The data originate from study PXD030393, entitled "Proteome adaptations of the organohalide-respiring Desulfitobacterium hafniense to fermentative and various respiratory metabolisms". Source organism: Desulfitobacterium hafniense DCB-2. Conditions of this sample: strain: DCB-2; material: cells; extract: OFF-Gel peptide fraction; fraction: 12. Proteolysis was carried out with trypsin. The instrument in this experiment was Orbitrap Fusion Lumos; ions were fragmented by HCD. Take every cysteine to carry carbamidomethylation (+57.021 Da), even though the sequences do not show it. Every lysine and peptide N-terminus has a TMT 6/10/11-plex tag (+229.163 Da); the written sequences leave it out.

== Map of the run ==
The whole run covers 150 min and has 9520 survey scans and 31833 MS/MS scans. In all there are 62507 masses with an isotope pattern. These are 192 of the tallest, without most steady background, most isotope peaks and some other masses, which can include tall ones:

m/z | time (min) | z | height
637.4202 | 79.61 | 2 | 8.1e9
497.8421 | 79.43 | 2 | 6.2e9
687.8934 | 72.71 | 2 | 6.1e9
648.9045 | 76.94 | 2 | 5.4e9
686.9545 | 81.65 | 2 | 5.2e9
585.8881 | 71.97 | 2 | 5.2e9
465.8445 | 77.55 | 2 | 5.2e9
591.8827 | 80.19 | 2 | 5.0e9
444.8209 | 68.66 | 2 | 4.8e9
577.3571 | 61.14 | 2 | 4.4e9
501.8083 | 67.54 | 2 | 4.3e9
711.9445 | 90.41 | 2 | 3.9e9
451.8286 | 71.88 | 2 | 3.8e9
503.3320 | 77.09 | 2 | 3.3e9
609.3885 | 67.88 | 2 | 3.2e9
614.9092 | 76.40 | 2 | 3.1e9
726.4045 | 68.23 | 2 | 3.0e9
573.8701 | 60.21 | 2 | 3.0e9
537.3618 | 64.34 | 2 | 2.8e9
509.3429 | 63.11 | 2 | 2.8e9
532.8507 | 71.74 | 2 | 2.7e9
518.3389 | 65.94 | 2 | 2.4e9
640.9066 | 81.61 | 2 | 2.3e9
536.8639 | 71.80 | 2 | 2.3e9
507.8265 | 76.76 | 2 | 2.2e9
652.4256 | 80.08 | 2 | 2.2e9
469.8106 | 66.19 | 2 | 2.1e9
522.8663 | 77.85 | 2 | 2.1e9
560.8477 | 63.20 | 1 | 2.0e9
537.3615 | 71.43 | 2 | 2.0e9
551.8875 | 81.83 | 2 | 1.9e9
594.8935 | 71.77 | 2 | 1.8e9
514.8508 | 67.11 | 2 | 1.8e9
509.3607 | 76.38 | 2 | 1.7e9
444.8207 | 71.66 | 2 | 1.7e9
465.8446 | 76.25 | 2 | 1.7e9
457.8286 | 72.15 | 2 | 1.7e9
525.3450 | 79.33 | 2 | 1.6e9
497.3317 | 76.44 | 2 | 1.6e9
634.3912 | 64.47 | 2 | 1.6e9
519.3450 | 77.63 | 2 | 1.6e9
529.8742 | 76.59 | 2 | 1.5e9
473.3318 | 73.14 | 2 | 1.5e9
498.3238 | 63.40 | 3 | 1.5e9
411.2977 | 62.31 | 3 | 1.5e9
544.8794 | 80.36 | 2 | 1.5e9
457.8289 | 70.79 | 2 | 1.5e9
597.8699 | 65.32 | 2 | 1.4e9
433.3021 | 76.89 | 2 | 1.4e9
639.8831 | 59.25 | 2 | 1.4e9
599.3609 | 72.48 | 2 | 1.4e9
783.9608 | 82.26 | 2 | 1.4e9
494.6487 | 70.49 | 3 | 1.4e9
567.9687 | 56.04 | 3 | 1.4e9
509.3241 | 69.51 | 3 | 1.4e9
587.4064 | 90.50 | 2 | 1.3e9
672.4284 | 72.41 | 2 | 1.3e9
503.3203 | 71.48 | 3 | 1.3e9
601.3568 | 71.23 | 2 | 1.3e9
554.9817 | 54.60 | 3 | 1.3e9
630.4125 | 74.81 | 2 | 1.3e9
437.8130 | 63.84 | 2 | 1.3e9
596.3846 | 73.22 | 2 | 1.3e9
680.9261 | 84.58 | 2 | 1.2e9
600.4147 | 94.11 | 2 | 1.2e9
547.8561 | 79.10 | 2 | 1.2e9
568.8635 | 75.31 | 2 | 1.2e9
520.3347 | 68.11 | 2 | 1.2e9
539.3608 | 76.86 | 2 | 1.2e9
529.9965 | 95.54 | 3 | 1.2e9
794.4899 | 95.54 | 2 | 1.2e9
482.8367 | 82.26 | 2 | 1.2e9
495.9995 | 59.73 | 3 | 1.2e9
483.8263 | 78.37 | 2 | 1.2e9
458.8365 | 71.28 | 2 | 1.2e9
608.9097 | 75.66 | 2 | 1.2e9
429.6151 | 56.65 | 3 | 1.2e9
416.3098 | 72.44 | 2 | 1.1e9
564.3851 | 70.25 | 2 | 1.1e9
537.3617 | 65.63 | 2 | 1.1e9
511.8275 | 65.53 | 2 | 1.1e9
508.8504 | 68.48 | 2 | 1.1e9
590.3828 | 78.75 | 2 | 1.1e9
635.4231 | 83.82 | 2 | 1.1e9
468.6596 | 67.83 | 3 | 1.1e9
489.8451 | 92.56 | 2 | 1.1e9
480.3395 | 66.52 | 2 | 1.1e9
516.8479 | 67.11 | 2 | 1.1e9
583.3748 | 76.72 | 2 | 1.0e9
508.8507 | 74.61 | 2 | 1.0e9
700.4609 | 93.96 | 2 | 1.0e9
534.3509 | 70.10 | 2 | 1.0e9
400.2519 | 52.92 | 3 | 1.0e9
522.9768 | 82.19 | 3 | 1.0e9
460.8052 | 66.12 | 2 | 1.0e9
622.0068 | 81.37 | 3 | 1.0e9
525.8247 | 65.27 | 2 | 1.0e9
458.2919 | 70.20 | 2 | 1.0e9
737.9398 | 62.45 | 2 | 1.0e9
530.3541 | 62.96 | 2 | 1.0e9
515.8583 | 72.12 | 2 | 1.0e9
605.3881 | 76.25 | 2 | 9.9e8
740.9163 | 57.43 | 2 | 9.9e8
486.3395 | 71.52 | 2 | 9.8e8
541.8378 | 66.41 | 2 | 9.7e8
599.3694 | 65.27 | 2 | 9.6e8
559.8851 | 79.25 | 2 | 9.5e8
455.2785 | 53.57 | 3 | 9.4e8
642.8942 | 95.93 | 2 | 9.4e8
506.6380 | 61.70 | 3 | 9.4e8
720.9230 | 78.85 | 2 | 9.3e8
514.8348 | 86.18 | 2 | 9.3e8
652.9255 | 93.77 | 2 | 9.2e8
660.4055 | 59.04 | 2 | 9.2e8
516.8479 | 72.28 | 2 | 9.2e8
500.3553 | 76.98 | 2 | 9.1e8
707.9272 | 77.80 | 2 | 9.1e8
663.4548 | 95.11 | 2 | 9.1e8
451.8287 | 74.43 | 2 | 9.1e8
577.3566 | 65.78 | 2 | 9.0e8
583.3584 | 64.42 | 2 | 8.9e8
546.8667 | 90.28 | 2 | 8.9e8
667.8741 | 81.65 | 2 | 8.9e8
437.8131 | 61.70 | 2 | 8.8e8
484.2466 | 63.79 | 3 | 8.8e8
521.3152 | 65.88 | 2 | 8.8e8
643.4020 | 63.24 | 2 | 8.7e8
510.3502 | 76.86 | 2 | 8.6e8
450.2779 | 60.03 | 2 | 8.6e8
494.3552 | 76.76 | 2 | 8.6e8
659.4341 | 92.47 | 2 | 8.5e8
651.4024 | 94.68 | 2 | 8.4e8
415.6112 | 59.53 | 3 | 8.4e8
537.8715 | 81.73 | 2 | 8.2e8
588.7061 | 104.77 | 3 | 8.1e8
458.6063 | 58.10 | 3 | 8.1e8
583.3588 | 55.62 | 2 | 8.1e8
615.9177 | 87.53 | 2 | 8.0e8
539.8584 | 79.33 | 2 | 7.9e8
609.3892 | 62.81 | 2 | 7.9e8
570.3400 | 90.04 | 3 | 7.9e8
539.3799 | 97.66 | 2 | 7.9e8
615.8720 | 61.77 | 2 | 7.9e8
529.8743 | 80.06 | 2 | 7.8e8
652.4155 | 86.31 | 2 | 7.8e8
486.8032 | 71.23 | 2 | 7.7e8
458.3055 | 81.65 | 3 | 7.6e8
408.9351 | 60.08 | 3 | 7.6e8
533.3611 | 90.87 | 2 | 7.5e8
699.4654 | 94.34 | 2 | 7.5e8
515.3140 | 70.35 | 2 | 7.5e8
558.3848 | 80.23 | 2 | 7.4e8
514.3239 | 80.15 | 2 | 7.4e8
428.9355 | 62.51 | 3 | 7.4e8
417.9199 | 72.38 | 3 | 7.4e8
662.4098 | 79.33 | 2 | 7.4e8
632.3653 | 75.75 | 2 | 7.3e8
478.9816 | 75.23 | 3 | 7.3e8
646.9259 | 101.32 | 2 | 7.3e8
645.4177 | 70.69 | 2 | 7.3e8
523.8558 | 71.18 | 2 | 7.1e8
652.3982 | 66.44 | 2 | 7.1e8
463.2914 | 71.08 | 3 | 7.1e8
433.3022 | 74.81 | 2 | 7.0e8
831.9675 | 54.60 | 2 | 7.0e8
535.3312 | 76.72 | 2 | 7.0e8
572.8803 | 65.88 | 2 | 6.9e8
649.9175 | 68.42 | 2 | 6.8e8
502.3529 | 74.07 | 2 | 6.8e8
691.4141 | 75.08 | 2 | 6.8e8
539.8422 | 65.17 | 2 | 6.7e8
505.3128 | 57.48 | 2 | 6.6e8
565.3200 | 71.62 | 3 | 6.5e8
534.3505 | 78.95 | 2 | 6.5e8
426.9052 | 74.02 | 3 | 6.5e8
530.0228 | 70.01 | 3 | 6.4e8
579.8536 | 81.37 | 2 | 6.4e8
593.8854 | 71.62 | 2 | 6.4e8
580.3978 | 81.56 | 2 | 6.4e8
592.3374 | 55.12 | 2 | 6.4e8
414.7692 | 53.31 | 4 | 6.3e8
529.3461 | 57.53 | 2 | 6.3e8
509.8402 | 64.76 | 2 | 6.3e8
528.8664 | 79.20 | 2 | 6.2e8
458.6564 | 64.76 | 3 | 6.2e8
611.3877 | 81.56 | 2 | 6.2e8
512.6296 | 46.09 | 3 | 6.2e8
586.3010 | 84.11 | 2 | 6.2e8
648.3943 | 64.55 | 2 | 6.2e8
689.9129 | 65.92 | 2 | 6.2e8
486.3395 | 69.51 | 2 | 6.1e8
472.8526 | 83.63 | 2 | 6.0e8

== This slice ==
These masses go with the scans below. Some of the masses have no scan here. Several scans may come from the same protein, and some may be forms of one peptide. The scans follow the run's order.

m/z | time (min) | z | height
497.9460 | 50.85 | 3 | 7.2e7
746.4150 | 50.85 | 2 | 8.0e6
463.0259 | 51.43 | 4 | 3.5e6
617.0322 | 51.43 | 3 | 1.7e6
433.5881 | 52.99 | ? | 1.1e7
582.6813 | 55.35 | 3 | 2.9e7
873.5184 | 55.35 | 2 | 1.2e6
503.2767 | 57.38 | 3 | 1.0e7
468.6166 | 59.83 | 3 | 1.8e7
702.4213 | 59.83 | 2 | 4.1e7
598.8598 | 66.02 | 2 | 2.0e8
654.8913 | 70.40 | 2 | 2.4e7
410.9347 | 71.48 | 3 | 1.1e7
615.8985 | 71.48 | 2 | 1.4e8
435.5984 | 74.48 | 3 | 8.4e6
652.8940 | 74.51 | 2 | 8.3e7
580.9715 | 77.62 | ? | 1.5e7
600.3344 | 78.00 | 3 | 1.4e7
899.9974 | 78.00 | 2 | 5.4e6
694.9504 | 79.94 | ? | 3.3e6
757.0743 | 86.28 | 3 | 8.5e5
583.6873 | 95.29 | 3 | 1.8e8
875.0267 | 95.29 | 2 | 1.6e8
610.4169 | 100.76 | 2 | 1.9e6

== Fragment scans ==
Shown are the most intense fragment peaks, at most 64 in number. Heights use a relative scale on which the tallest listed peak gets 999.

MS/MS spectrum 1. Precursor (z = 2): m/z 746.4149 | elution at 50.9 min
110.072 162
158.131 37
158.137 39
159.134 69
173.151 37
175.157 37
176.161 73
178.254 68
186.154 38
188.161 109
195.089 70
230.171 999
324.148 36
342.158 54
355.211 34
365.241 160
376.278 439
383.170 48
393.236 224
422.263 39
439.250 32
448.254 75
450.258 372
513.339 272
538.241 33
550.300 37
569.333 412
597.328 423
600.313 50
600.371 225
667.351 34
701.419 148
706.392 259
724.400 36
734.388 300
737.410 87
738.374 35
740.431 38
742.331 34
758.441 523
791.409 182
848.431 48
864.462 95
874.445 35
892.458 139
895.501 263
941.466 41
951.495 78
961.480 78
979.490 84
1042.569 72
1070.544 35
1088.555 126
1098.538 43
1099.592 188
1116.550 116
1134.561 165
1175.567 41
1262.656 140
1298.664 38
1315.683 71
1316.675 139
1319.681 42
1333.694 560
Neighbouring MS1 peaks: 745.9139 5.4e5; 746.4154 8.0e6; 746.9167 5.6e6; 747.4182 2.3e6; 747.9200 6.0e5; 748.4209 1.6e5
Proposed peptide: YGFHGTSHK (prob. 99%)
Peak annotations: 230.171 [cleaved tag]; 758.441 [y5]; 376.278 [y1]; 597.328 [b3]; 569.333 [a3]; 450.258 [b2]; 734.388 [b4]; 513.339 [y2]; 895.501 [y6]; 706.392 [a4]; 600.371 [y3]; 393.236 [b1]; 1099.592 [y8]; 791.409 [b5]; 110.072 [immonium H]; 365.241 [a1]; 701.419 [y4]; 892.458 [b6]; 1088.555 [a8]; 1116.550 [b8]; 864.462 [a6]; 737.410 [precursor-H2O^2]; 979.490 [b7]; 951.495 [a7]; 961.480 [b7-H2O]; 448.254 [y6^2]; 1042.569 [y7]; 195.089 [HG internal]; 342.158 [GFH internal]; 383.170 [HGTS internal]; 1098.538 [b8-H2O]; 422.263 [a2]; 740.431 [y5-H2O]; 550.300 [y8^2]; 874.445 [b6-H2O]; 439.250 [y6-H2O^2]

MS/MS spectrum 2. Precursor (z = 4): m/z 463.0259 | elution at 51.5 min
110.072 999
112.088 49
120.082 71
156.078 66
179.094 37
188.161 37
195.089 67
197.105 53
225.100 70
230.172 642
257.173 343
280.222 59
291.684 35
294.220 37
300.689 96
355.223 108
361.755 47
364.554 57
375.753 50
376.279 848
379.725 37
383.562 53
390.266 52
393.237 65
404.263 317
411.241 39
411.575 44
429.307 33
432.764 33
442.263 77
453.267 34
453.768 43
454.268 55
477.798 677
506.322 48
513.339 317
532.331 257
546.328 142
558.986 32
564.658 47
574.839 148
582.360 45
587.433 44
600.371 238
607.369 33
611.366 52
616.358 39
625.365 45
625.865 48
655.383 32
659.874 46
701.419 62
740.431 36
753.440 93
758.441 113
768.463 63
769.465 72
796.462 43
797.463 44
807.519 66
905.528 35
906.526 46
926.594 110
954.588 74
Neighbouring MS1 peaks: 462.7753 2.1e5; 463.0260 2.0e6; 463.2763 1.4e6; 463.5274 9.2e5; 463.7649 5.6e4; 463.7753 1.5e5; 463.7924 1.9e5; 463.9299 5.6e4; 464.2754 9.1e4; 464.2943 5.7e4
Relative to scan 1, the neutral mass is about 357.26 Da heavier. Recurring here: that scan's y1, y2, y3, y4 and y5. Moved by the same mass: scan 1's b2 to 807.519 (b3 here), b3 to 954.588 (b4 here).
Proposed peptide: KYGFHGTSHK (prob. 99%)
Peak annotations: 110.072 [immonium H]; 376.279 [y1]; 477.798 [b4^2]; 230.172 [cleaved tag]; 257.173 [y2^2]; 404.263 [b3^2]; 513.339 [y2]; 600.371 [y3]; 574.839 [b6^2]; 546.328 [b5^2]; 758.441 [y5]; 926.594 [a4]; 300.689 [y3^2]; 954.588 [b4]; 120.082 [immonium F]; 225.100 [SH internal]; 195.089 [HG internal]; 807.519 [b3]; 701.419 [y4]; 364.554 [b5^3]; 197.105 [SH-CO internal]; 383.562 [b6^3]; 375.753 [b2^2]; 625.865 [b7^2+i]; 659.874 [b8-H2O^2]; 582.360 [y3-H2O]; 625.365 [b7^2]; 587.433 [b1]; 616.358 [b7-H2O^2]; 294.220 [b1^2]; 379.725 [y5^2]; 740.431 [y5-H2O]; 291.684 [y3-H2O^2]

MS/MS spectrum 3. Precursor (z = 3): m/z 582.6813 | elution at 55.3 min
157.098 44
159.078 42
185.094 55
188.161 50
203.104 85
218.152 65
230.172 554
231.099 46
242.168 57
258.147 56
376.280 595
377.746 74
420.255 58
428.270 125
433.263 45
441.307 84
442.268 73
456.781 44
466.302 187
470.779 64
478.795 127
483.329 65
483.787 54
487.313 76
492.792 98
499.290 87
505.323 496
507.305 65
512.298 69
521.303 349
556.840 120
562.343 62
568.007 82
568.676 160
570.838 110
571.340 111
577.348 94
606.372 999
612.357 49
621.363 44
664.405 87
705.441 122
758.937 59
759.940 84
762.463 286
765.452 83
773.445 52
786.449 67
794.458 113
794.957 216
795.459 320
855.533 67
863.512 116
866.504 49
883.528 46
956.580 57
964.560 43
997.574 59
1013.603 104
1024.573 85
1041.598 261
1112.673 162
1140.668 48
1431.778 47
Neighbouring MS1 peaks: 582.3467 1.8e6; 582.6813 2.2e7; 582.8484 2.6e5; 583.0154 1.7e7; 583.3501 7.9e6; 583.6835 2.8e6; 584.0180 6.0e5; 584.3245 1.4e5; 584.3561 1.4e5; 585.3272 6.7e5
Proposed peptide: PRPTTTTGVTEK (prob. 99%)
Peak annotations: 606.372 [y3]; 376.280 [y1]; 230.172 [cleaved tag]; 505.323 [y2]; 521.303 [b8^2]; 762.463 [y5]; 1041.598 [b8]; 466.302 [b2-NH3]; 1112.673 [a9]; 705.441 [y4]; 863.512 [y6]; 571.340 [b9^2+i]; 570.838 [b9^2]; 1013.603 [a8]; 492.792 [b7^2]; 664.405 [b4-NH3]; 203.104 [TT internal]; 1024.573 [b8-NH3]; 765.452 [b5-NH3]; 487.313 [y2-H2O]; 442.268 [b6^2]; 512.298 [b8-H2O^2]; 855.533 [a6]; 483.329 [b2]; 242.168 [b2^2]; 258.147 [TGV internal]; 185.094 [TT-H2O internal]; 483.787 [b7-H2O^2]; 612.357 [b10-H2O^2]; 866.504 [b6-NH3]; 1140.668 [b9]; 231.099 [TE internal]; 883.528 [b6]; 433.263 [b6-H2O^2]; 621.363 [b10^2]; 157.098 [GV internal]; 964.560 [y7]; 159.078 [TG internal]

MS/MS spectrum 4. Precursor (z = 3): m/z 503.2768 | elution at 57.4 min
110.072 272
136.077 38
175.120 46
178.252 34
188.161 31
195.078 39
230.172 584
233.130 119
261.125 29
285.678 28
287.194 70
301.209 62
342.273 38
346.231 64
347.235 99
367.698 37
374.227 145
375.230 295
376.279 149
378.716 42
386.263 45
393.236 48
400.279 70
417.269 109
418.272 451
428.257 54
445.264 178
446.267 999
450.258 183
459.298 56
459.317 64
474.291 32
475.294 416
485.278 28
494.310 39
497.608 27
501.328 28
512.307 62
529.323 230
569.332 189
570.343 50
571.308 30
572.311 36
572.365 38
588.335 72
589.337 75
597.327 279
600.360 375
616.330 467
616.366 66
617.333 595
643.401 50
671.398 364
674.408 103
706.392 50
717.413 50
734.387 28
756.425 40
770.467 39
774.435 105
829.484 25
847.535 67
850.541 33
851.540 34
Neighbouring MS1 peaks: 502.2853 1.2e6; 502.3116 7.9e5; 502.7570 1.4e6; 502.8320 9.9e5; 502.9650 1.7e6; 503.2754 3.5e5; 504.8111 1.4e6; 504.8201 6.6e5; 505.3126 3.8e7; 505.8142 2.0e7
Against scan 1, the neutral mass is about 15.99 Da heavier. Recurring here: that scan's b1, b2, b3, b4 and y1. Shifted by that mass: that scan's y3 to 616.366, y4 to 717.413, y5 to 774.435.
Proposed peptide: YGFHGTSH[+15.9949]K (prob. 75%)
Peak annotations: 230.172 [cleaved tag]; 597.327 [b3]; 110.072 [immonium H]; 569.332 [a3]; 450.258 [b2]; 376.279 [y1]; 774.435 [y5]; 616.366 [y3]; 512.307 [y2-NH3]; 706.392 [a4]; 717.413 [y4]; 393.236 [b1]; 378.716 [y5-H2O^2]; 756.425 [y5-H2O]; 136.077 [immonium Y]; 367.698 [b4^2]; 734.387 [b4]

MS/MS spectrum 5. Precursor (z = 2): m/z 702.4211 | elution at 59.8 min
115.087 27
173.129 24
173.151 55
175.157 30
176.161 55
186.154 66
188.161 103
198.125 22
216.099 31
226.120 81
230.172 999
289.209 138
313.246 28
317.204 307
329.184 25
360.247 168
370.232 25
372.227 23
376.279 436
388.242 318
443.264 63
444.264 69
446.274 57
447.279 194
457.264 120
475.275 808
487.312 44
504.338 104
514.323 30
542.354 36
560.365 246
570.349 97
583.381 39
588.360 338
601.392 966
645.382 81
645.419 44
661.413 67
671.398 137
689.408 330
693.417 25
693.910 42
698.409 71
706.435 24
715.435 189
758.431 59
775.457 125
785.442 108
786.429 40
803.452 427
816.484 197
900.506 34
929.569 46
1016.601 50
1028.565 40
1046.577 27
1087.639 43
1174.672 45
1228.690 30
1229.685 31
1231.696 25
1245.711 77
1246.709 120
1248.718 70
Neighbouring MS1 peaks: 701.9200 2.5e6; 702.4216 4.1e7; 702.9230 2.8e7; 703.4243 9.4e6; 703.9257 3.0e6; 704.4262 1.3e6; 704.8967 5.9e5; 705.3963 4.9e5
Proposed peptide: SASITNPQK (prob. 99%)
Peak annotations: 230.172 [cleaved tag]; 601.392 [y3]; 475.275 [b3]; 376.279 [y1]; 803.452 [b6]; 588.360 [b4]; 689.408 [b5]; 388.242 [b2]; 317.204 [b1]; 560.365 [a4]; 816.484 [y5]; 447.279 [a3]; 715.435 [y4]; 360.247 [a2]; 289.209 [a1]; 671.398 [b5-H2O]; 775.457 [a6]; 457.264 [b3-H2O]; 785.442 [b6-H2O]; 504.338 [y2]; 570.349 [b4-H2O]; 226.120 [PQ internal]; 698.409 [y4-NH3]; 661.413 [a5]; 1016.601 [y7]; 929.569 [y6]; 487.312 [y2-NH3]; 1087.639 [y8]; 693.910 [precursor-NH3^2]; 786.429 [b6-NH3]; 1028.565 [b8]; 583.381 [y3-H2O]; 900.506 [b7]; 216.099 [TN internal]; 693.417 [precursor-H2O^2]; 329.184 [ITN internal]; 370.232 [b2-H2O]; 198.125 [PQ-CO internal]

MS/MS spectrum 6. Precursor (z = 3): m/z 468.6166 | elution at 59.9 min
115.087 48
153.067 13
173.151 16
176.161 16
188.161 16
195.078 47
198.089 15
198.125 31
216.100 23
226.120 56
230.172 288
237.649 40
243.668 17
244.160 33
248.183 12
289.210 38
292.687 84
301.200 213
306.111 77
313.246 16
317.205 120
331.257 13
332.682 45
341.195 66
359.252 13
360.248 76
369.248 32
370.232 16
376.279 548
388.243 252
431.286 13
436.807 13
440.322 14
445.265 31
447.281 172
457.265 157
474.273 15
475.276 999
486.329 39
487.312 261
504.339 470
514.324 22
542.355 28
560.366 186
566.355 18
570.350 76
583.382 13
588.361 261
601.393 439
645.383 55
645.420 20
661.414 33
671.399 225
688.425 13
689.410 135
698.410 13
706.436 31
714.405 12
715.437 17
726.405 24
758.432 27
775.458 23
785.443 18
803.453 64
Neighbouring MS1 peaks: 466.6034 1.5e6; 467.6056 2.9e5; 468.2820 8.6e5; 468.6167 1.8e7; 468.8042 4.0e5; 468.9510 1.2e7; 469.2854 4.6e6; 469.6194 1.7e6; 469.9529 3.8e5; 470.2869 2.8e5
The same neutral mass as scan 5, in a different charge state and at about the same time. Shared peaks include scan 5's b3, b4, b5, b6, y1, y2, y3 and y4.
Proposed peptide: SASITNPQK (prob. 99%)
Peak annotations: 475.276 [b3]; 376.279 [y1]; 504.339 [y2]; 601.393 [y3]; 230.172 [cleaved tag]; 588.361 [b4]; 487.312 [y2-NH3]; 388.243 [b2]; 671.399 [b5-H2O]; 301.200 [y3^2]; 560.366 [a4]; 447.281 [a3]; 457.265 [b3-H2O]; 689.410 [b5]; 317.205 [b1]; 292.687 [y3-NH3^2]; 360.248 [a2]; 570.350 [b4-H2O]; 803.453 [b6]; 226.120 [PQ internal]; 486.329 [y2-H2O]; 289.210 [a1]; 661.414 [a5]; 244.160 [y2-NH3^2]; 198.125 [PQ-CO internal]; 775.458 [a6]; 216.100 [TN internal]; 785.443 [b6-H2O]; 715.437 [y4]; 370.232 [b2-H2O]; 198.089 [TN-H2O internal]; 698.410 [y4-NH3]; 583.382 [y3-H2O]; 359.252 [y1-NH3]

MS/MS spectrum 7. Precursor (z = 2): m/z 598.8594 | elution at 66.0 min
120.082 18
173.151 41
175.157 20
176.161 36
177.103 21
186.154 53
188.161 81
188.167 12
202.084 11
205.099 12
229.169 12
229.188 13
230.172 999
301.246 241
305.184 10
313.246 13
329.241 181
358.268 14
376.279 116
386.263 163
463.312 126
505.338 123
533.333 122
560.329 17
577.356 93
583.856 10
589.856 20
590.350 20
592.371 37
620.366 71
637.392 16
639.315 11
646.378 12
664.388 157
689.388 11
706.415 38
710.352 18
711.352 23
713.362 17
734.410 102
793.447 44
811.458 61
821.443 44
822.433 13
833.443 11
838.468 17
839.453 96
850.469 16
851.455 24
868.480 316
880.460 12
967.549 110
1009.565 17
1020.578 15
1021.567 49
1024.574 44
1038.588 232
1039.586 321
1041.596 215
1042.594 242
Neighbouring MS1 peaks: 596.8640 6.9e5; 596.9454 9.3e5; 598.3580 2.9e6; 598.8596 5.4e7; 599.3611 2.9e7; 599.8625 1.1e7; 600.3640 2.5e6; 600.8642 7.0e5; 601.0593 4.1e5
Proposed peptide: VGFSNSK (prob. 99%)
Peak annotations: 230.172 [cleaved tag]; 868.480 [y6]; 301.246 [a1]; 329.241 [b1]; 386.263 [b2]; 664.388 [y4]; 463.312 [y2]; 505.338 [a3]; 533.333 [b3]; 376.279 [y1]; 734.410 [b5]; 577.356 [y3]; 620.366 [b4]; 811.458 [y5]; 821.443 [b6]; 793.447 [y5-H2O]; 706.415 [a5]; 592.371 [a4]; 851.455 [y6-NH3]; 177.103 [GF-CO internal]; 589.856 [precursor-H2O^2]; 590.350 [precursor-NH3^2]; 120.082 [immonium F]; 560.329 [y3-NH3]; 850.469 [y6-H2O]; 358.268 [a2]; 205.099 [GF internal]; 646.378 [y4-H2O]; 202.084 [SN internal]

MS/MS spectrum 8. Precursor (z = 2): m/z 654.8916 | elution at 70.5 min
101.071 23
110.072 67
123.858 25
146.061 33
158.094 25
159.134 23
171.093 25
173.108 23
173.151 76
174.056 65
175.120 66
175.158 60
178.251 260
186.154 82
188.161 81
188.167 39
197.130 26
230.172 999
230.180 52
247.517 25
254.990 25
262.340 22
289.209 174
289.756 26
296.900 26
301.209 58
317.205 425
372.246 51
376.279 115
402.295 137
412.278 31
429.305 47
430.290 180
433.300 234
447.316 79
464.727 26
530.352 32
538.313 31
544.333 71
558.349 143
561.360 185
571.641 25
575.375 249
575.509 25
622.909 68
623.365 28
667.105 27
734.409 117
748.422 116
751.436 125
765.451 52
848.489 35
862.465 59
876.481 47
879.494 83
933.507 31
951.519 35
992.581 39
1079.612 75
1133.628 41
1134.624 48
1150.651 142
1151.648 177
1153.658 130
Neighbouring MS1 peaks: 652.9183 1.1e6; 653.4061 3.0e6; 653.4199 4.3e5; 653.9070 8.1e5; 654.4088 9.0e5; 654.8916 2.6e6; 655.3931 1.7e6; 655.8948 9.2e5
Proposed peptide: SIQW[+3.9949]QGK (prob. 90%)
Peak annotations: 230.172 [cleaved tag]; 317.205 [b1]; 433.300 [y2]; 561.360 [y3]; 430.290 [b2]; 289.209 [a1]; 558.349 [b3]; 402.295 [a2]; 751.436 [y4]; 734.409 [y4-NH3]; 748.422 [b4]; 376.279 [y1]; 879.494 [y5]; 544.333 [y3-NH3]; 862.465 [y5-NH3]; 876.481 [b5]; 992.581 [y6]; 848.489 [a5]; 530.352 [a3]; 933.507 [b6]; 412.278 [b2-H2O]; 101.071 [immonium Q]

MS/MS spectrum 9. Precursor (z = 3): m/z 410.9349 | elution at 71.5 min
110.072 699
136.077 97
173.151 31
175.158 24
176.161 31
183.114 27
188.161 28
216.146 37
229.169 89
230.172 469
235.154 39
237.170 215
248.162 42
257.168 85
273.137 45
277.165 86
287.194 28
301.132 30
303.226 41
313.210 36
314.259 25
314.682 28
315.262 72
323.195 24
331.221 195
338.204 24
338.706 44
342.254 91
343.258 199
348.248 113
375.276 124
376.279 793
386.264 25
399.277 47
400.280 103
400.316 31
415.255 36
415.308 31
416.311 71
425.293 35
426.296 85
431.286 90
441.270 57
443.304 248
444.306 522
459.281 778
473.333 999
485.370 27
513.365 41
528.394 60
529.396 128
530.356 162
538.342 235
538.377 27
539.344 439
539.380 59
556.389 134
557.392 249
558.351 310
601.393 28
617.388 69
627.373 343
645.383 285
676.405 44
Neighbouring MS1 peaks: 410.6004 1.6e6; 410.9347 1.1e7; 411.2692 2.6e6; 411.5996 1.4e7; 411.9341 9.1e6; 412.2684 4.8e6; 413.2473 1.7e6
Proposed peptide: TQVSIPK (prob. 90%)
Peak annotations: 473.333 [y2]; 376.279 [y1]; 459.281 [b2]; 230.172 [cleaved tag]; 627.373 [b4-H2O]; 558.351 [b3]; 645.383 [b4]; 237.170 [y2^2]; 331.221 [b1]; 530.356 [a3]; 431.286 [a2]; 617.388 [a4]; 441.270 [b2-H2O]; 303.226 [a1]

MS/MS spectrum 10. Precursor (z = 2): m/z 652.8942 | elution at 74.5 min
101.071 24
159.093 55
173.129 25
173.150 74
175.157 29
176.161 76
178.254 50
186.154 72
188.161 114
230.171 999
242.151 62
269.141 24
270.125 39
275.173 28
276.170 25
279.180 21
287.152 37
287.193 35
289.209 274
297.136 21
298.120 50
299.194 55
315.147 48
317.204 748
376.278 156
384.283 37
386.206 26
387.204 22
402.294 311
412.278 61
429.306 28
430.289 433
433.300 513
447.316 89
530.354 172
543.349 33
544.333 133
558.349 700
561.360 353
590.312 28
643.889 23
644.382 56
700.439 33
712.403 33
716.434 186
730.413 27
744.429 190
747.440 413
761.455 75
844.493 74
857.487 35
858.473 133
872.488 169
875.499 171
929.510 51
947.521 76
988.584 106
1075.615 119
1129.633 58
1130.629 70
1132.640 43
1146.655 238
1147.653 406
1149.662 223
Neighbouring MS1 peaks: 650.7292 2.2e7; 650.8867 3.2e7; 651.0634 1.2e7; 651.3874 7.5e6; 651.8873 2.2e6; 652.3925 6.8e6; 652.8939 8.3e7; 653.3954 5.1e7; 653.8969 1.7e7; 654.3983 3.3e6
Compared with scan 8, the neutral mass is about 3.99 Da lighter. The peaks in common include that scan's b1, b2, b3, y1, y2 and y3. Shifted by that mass: scan 8's b4 to 744.429, b5 to 872.488, b6 to 929.510, y4 to 747.440, y5 to 875.499.
Proposed peptide: SIQWQGK (prob. 99%)
Peak annotations: 230.171 [cleaved tag]; 317.204 [b1]; 558.349 [b3]; 433.300 [y2]; 430.289 [b2]; 747.440 [y4]; 561.360 [y3]; 402.294 [a2]; 289.209 [a1]; 744.429 [b4]; 716.434 [a4]; 530.354 [a3]; 875.499 [y5]; 872.488 [b5]; 376.278 [y1]; 858.473 [y5-NH3]; 544.333 [y3-NH3]; 988.584 [y6]; 844.493 [a5]; 242.151 [IQ internal]; 412.278 [b2-H2O]; 644.382 [precursor-NH3^2]; 159.093 [immonium W]; 929.510 [b6]; 315.147 [QW internal]; 287.152 [QW-CO internal]; 543.349 [y3-H2O]; 730.413 [y4-NH3]; 101.071 [immonium Q]; 643.889 [precursor-H2O^2]

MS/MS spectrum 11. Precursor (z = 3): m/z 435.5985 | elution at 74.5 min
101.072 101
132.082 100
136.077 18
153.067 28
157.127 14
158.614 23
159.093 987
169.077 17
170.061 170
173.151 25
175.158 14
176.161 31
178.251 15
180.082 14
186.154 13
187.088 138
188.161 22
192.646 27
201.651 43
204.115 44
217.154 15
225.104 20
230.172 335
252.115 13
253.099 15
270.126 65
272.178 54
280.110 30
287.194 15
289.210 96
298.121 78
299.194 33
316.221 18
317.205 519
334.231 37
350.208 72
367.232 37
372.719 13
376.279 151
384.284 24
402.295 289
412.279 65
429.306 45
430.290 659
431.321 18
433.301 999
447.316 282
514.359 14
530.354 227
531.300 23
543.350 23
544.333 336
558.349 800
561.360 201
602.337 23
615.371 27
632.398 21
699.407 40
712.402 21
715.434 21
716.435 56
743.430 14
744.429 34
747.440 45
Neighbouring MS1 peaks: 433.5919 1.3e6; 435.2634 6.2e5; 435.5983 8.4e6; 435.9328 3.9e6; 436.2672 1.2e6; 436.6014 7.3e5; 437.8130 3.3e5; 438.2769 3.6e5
The same neutral mass as scan 10, at another charge and at about the same time. Shared peaks include that scan's b1, b2, b3, b4, y1, y2, y3 and y4.
Proposed peptide: SIQWQGK (prob. 99%)
Peak annotations: 433.301 [y2]; 159.093 [immonium W]; 558.349 [b3]; 430.290 [b2]; 317.205 [b1]; 544.333 [y3-NH3]; 230.172 [cleaved tag]; 402.295 [a2]; 530.354 [a3]; 561.360 [y3]; 376.279 [y1]; 101.072 [immonium Q]; 289.210 [a1]; 412.279 [b2-H2O]; 716.435 [a4]; 747.440 [y4]; 744.429 [b4]; 543.350 [y3-H2O]; 217.154 [y2^2]

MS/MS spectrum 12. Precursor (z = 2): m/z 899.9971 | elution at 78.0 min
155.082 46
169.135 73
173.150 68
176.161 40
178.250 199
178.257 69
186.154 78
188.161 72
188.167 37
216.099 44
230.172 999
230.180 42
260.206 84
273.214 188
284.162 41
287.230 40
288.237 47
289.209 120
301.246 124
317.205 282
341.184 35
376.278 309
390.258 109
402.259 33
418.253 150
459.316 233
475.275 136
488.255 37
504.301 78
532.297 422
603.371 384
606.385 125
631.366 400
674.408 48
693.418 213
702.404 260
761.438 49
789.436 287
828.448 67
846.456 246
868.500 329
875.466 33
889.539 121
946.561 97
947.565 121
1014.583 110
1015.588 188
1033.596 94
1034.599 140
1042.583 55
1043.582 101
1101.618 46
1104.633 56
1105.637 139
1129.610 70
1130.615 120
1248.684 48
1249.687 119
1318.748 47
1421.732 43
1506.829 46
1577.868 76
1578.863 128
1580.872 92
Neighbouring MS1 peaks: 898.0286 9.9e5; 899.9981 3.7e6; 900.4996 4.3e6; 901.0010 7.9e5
Proposed peptide: STGGVASGPVSFM[+15.9949]K (prob. 99%)
Peak annotations: 230.172 [cleaved tag]; 532.297 [b4]; 631.366 [b5]; 603.371 [a5]; 376.278 [y1]; 789.436 [b7]; 317.205 [b1]; 702.404 [b6]; 846.456 [b8]; 459.316 [y2-CH4SO]; 693.418 [y4-CH4SO]; 418.253 [b2]; 475.275 [b3]; 606.385 [y3-CH4SO]; 889.539 [y6-CH4SO]; 289.209 [a1]; 1249.687 [y10-H2O]; 1014.583 [a10]; 390.258 [a2]; 946.561 [y7-CH4SO]; 1033.596 [y8-CH4SO]; 504.301 [a4]; 1129.610 [b11]; 828.448 [b8-H2O]; 1104.633 [y9-CH4SO]; 1042.583 [b10]; 761.438 [a7]; 674.408 [a6]; 1101.618 [a11]; 216.099 [TGG internal]; 284.162 [PVS internal]; 341.184 [SGPV internal]

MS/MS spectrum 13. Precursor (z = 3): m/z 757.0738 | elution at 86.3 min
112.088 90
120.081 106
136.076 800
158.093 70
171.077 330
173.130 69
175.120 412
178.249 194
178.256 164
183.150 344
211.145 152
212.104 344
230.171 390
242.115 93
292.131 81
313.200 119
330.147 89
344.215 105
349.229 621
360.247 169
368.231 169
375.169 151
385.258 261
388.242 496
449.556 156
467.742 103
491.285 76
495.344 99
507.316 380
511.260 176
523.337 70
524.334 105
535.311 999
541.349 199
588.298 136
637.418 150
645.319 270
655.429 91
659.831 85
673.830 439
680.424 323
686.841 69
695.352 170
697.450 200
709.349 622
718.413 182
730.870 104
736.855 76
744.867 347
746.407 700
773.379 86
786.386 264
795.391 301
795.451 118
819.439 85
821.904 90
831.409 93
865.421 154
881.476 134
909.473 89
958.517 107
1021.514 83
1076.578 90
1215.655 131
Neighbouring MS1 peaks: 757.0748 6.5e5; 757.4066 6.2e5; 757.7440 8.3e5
Proposed peptide: GTFPNYQGSIYDGVRPLR (prob. 99%)
Peak annotations: 535.311 [b3]; 136.076 [immonium Y]; 746.407 [b5]; 349.229 [y6^2]; 388.242 [b2]; 175.120 [y1]; 230.171 [cleaved tag]; 507.316 [a3]; 183.150 [PL-CO internal]; 212.104 [PN internal]; 680.424 [y6-NH3]; 385.258 [y3]; 697.450 [y6]; 718.413 [a5]; 360.247 [a2]; 368.231 [y3-NH3]; 211.145 [PL internal]; 375.169 [PNY internal]; 881.476 [a6]; 1215.655 [y11-NH3]; 313.200 [GVR internal]; 795.451 [y7-NH3]; 958.517 [y8-NH3]; 120.081 [immonium F]; 524.334 [y4-NH3]; 112.088 [immonium R-NH3]; 909.473 [b6]; 292.131 [YQ internal]; 158.093 [y1-NH3]

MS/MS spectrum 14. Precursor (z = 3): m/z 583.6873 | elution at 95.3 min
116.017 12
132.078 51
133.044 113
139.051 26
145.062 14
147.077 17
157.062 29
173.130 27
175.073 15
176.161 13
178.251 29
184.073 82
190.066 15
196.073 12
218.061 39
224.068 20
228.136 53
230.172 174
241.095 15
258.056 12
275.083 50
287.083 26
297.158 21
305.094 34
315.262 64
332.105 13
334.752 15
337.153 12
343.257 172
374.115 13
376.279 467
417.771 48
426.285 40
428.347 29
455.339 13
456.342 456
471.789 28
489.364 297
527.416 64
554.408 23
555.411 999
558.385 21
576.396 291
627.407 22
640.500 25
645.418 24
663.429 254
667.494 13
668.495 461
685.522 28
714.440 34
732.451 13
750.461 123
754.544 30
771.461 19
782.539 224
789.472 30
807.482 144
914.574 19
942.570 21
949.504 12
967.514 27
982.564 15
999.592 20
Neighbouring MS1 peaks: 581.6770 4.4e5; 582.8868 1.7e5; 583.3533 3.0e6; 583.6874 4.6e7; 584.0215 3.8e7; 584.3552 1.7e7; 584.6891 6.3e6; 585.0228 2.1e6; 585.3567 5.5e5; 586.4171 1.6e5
Proposed peptide: ILVINCGSSSLK (prob. 99%)
Peak annotations: 555.411 [b3]; 376.279 [y1]; 668.495 [b4]; 456.342 [b2]; 489.364 [y2]; 576.396 [y3]; 663.429 [y4]; 782.539 [b5]; 230.172 [cleaved tag]; 343.257 [b1]; 807.482 [y6]; 750.461 [y5]; 133.044 [immonium C(cam)]; 527.416 [a3]; 315.262 [a1]; 228.136 [IN internal]; 275.083 [NC internal]; 218.061 [CG internal]; 305.094 [CGS internal]; 754.544 [a5]; 789.472 [y6-H2O]; 428.347 [a2]; 157.062 [SS-H2O internal]; 967.514 [y7]; 287.083 [CGS-H2O internal]; 640.500 [a4]; 645.418 [y4-H2O]; 942.570 [b6]; 558.385 [y3-H2O]; 999.592 [b7]; 914.574 [a6]; 147.077 [SS-CO internal]; 175.073 [SS internal]; 982.564 [b7-NH3]; 190.066 [CG-CO internal]; 145.062 [GS internal]; 332.105 [NCG internal]; 732.451 [y5-H2O]; 949.504 [y7-H2O]

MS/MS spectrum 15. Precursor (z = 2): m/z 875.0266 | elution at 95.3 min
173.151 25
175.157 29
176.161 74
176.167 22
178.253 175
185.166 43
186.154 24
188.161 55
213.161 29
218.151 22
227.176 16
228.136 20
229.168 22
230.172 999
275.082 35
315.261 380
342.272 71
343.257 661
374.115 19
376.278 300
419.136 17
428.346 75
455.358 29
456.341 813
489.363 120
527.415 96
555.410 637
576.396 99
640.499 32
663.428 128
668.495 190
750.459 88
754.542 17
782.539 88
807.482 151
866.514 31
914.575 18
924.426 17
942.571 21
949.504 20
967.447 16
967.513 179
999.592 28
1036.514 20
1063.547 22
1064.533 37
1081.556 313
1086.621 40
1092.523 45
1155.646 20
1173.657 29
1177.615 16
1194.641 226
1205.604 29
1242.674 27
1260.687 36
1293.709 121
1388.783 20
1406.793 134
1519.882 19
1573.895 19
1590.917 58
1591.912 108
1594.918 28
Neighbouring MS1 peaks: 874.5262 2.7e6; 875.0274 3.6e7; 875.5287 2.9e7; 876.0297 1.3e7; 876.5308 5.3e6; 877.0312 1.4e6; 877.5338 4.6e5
The same neutral mass as scan 14, in a different charge state and at about the same time. Recurring here: that scan's b7, y1, y2, y3, y4, y5, y6 and y7.
Proposed peptide: ILVINCGSSSLK (prob. 99%)
Peak annotations: 230.172 [cleaved tag]; 456.341 [b2]; 343.257 [b1]; 555.410 [b3]; 315.261 [a1]; 1081.556 [y8]; 376.278 [y1]; 1194.641 [y9]; 668.495 [b4]; 967.513 [y7]; 807.482 [y6]; 1406.793 [y11]; 663.428 [y4]; 1293.709 [y10]; 489.363 [y2]; 576.396 [y3]; 527.415 [a3]; 782.539 [b5]; 750.459 [y5]; 428.346 [a2]; 185.166 [LV-CO internal]; 1086.621 [b8]; 1064.533 [y8-NH3]; 1260.687 [b10]; 275.082 [NC internal]; 640.499 [a4]; 866.514 [precursor-NH3^2]; 1173.657 [b9]; 213.161 [LV internal]; 999.592 [b7]; 1242.674 [b10-H2O]; 1063.547 [y8-H2O]; 942.571 [b6]; 228.136 [IN internal]; 949.504 [y7-H2O]; 1388.783 [y11-H2O]; 1155.646 [b9-H2O]; 914.575 [a6]; 754.542 [a5]; 419.136 [NCGS internal]; 1177.615 [y9-NH3]

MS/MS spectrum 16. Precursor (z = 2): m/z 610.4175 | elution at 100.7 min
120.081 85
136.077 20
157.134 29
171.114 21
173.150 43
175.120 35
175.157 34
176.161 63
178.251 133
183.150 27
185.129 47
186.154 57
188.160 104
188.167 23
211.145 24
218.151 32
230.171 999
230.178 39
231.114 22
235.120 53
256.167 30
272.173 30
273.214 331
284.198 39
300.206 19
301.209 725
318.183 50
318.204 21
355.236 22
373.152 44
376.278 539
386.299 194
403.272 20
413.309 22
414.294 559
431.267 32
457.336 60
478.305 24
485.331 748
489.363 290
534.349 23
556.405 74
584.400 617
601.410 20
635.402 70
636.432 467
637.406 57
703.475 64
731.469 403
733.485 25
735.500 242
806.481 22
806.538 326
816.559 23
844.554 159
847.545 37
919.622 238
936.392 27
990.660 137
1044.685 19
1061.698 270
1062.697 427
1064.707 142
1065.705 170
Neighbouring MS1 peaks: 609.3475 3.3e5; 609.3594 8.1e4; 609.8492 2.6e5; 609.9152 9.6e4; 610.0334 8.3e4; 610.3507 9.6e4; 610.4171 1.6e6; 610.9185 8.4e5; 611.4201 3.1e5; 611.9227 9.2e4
Proposed peptide: AIAVFIK (prob. 99%)
Peak annotations: 230.171 [cleaved tag]; 485.331 [b3]; 301.209 [b1]; 584.400 [b4]; 414.294 [b2]; 376.278 [y1]; 636.432 [y3]; 731.469 [b5]; 273.214 [a1]; 806.538 [y5]; 489.363 [y2]; 735.500 [y4]; 919.622 [y6]; 386.299 [a2]; 844.554 [b6]; 120.081 [immonium F]; 556.405 [a4]; 703.475 [a5]; 457.336 [a3]; 318.183 [AVF internal]; 185.129 [IA internal]; 284.198 [IAV internal]; 431.267 [IAVF internal]; 157.134 [IA-CO internal]; 816.559 [a6]; 171.114 [AV internal]; 601.410 [precursor-H2O^2]

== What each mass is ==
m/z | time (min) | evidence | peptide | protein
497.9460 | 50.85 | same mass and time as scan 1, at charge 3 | YGFHGTSHK | ackA
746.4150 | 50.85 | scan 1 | YGFHGTSHK | ackA
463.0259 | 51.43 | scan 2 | KYGFHGTSHK | ackA
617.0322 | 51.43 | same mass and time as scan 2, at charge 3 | KYGFHGTSHK | ackA
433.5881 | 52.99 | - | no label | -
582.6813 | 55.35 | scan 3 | PRPTTTTGVTEK | Ribonucleoside-diphosphate reductase (B8G0R6)
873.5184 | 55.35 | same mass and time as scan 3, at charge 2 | PRPTTTTGVTEK | Ribonucleoside-diphosphate reductase (B8G0R6)
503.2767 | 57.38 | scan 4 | YGFHGTSH[+15.9949]K (uncertain) | ackA, if the peptide is right
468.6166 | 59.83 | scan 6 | SASITNPQK | Ribonucleoside-diphosphate reductase (B8G0R6)
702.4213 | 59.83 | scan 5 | SASITNPQK | Ribonucleoside-diphosphate reductase (B8G0R6)
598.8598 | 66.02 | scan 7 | VGFSNSK | Ribonucleoside-diphosphate reductase (B8G0R6)
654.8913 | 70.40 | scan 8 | SIQW[+3.9949]QGK | Ribonucleoside-diphosphate reductase (B8G0R6)
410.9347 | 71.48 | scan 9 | TQVSIPK | Ribonucleoside-diphosphate reductase (B8G0R6)
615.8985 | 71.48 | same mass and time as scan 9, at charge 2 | TQVSIPK | Ribonucleoside-diphosphate reductase (B8G0R6)
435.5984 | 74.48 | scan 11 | SIQWQGK | Ribonucleoside-diphosphate reductase (B8G0R6)
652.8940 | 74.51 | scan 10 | SIQWQGK | Ribonucleoside-diphosphate reductase (B8G0R6)
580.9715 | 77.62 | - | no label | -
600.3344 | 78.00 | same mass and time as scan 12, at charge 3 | STGGVASGPVSFM[+15.9949]K | Ribonucleoside-diphosphate reductase (B8G0R6)
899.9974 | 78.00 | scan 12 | STGGVASGPVSFM[+15.9949]K | Ribonucleoside-diphosphate reductase (B8G0R6)
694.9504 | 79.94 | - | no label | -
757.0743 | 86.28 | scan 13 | GTFPNYQGSIYDGVRPLR | Ribonucleoside-diphosphate reductase (B8G0R6)
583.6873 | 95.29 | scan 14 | ILVINCGSSSLK | ackA
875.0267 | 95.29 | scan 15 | ILVINCGSSSLK | ackA
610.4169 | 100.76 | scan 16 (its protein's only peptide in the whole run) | AIAVFIK | Iron-containing alcohol dehydrogenase (B8FV08) (rests on one peptide)

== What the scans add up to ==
- Scans 1, 2, 14 and 15: 3 peptides of Acetate kinase (ackA, B8FRT2). These scans cover residues 3-14 and 176-185 of its 399 residues. Scan 4 may belong here too.
- Scans 3, 5, 6, 7, 8, 9, 10, 11, 12 and 13: 7 peptides of Ribonucleoside-diphosphate reductase (Dhaf_0267, B8G0R6). These scans cover residues 146-159, 385-391, 587-593, 771-788, 960-966, 980-991 and 1109-1117 of its 1153 residues.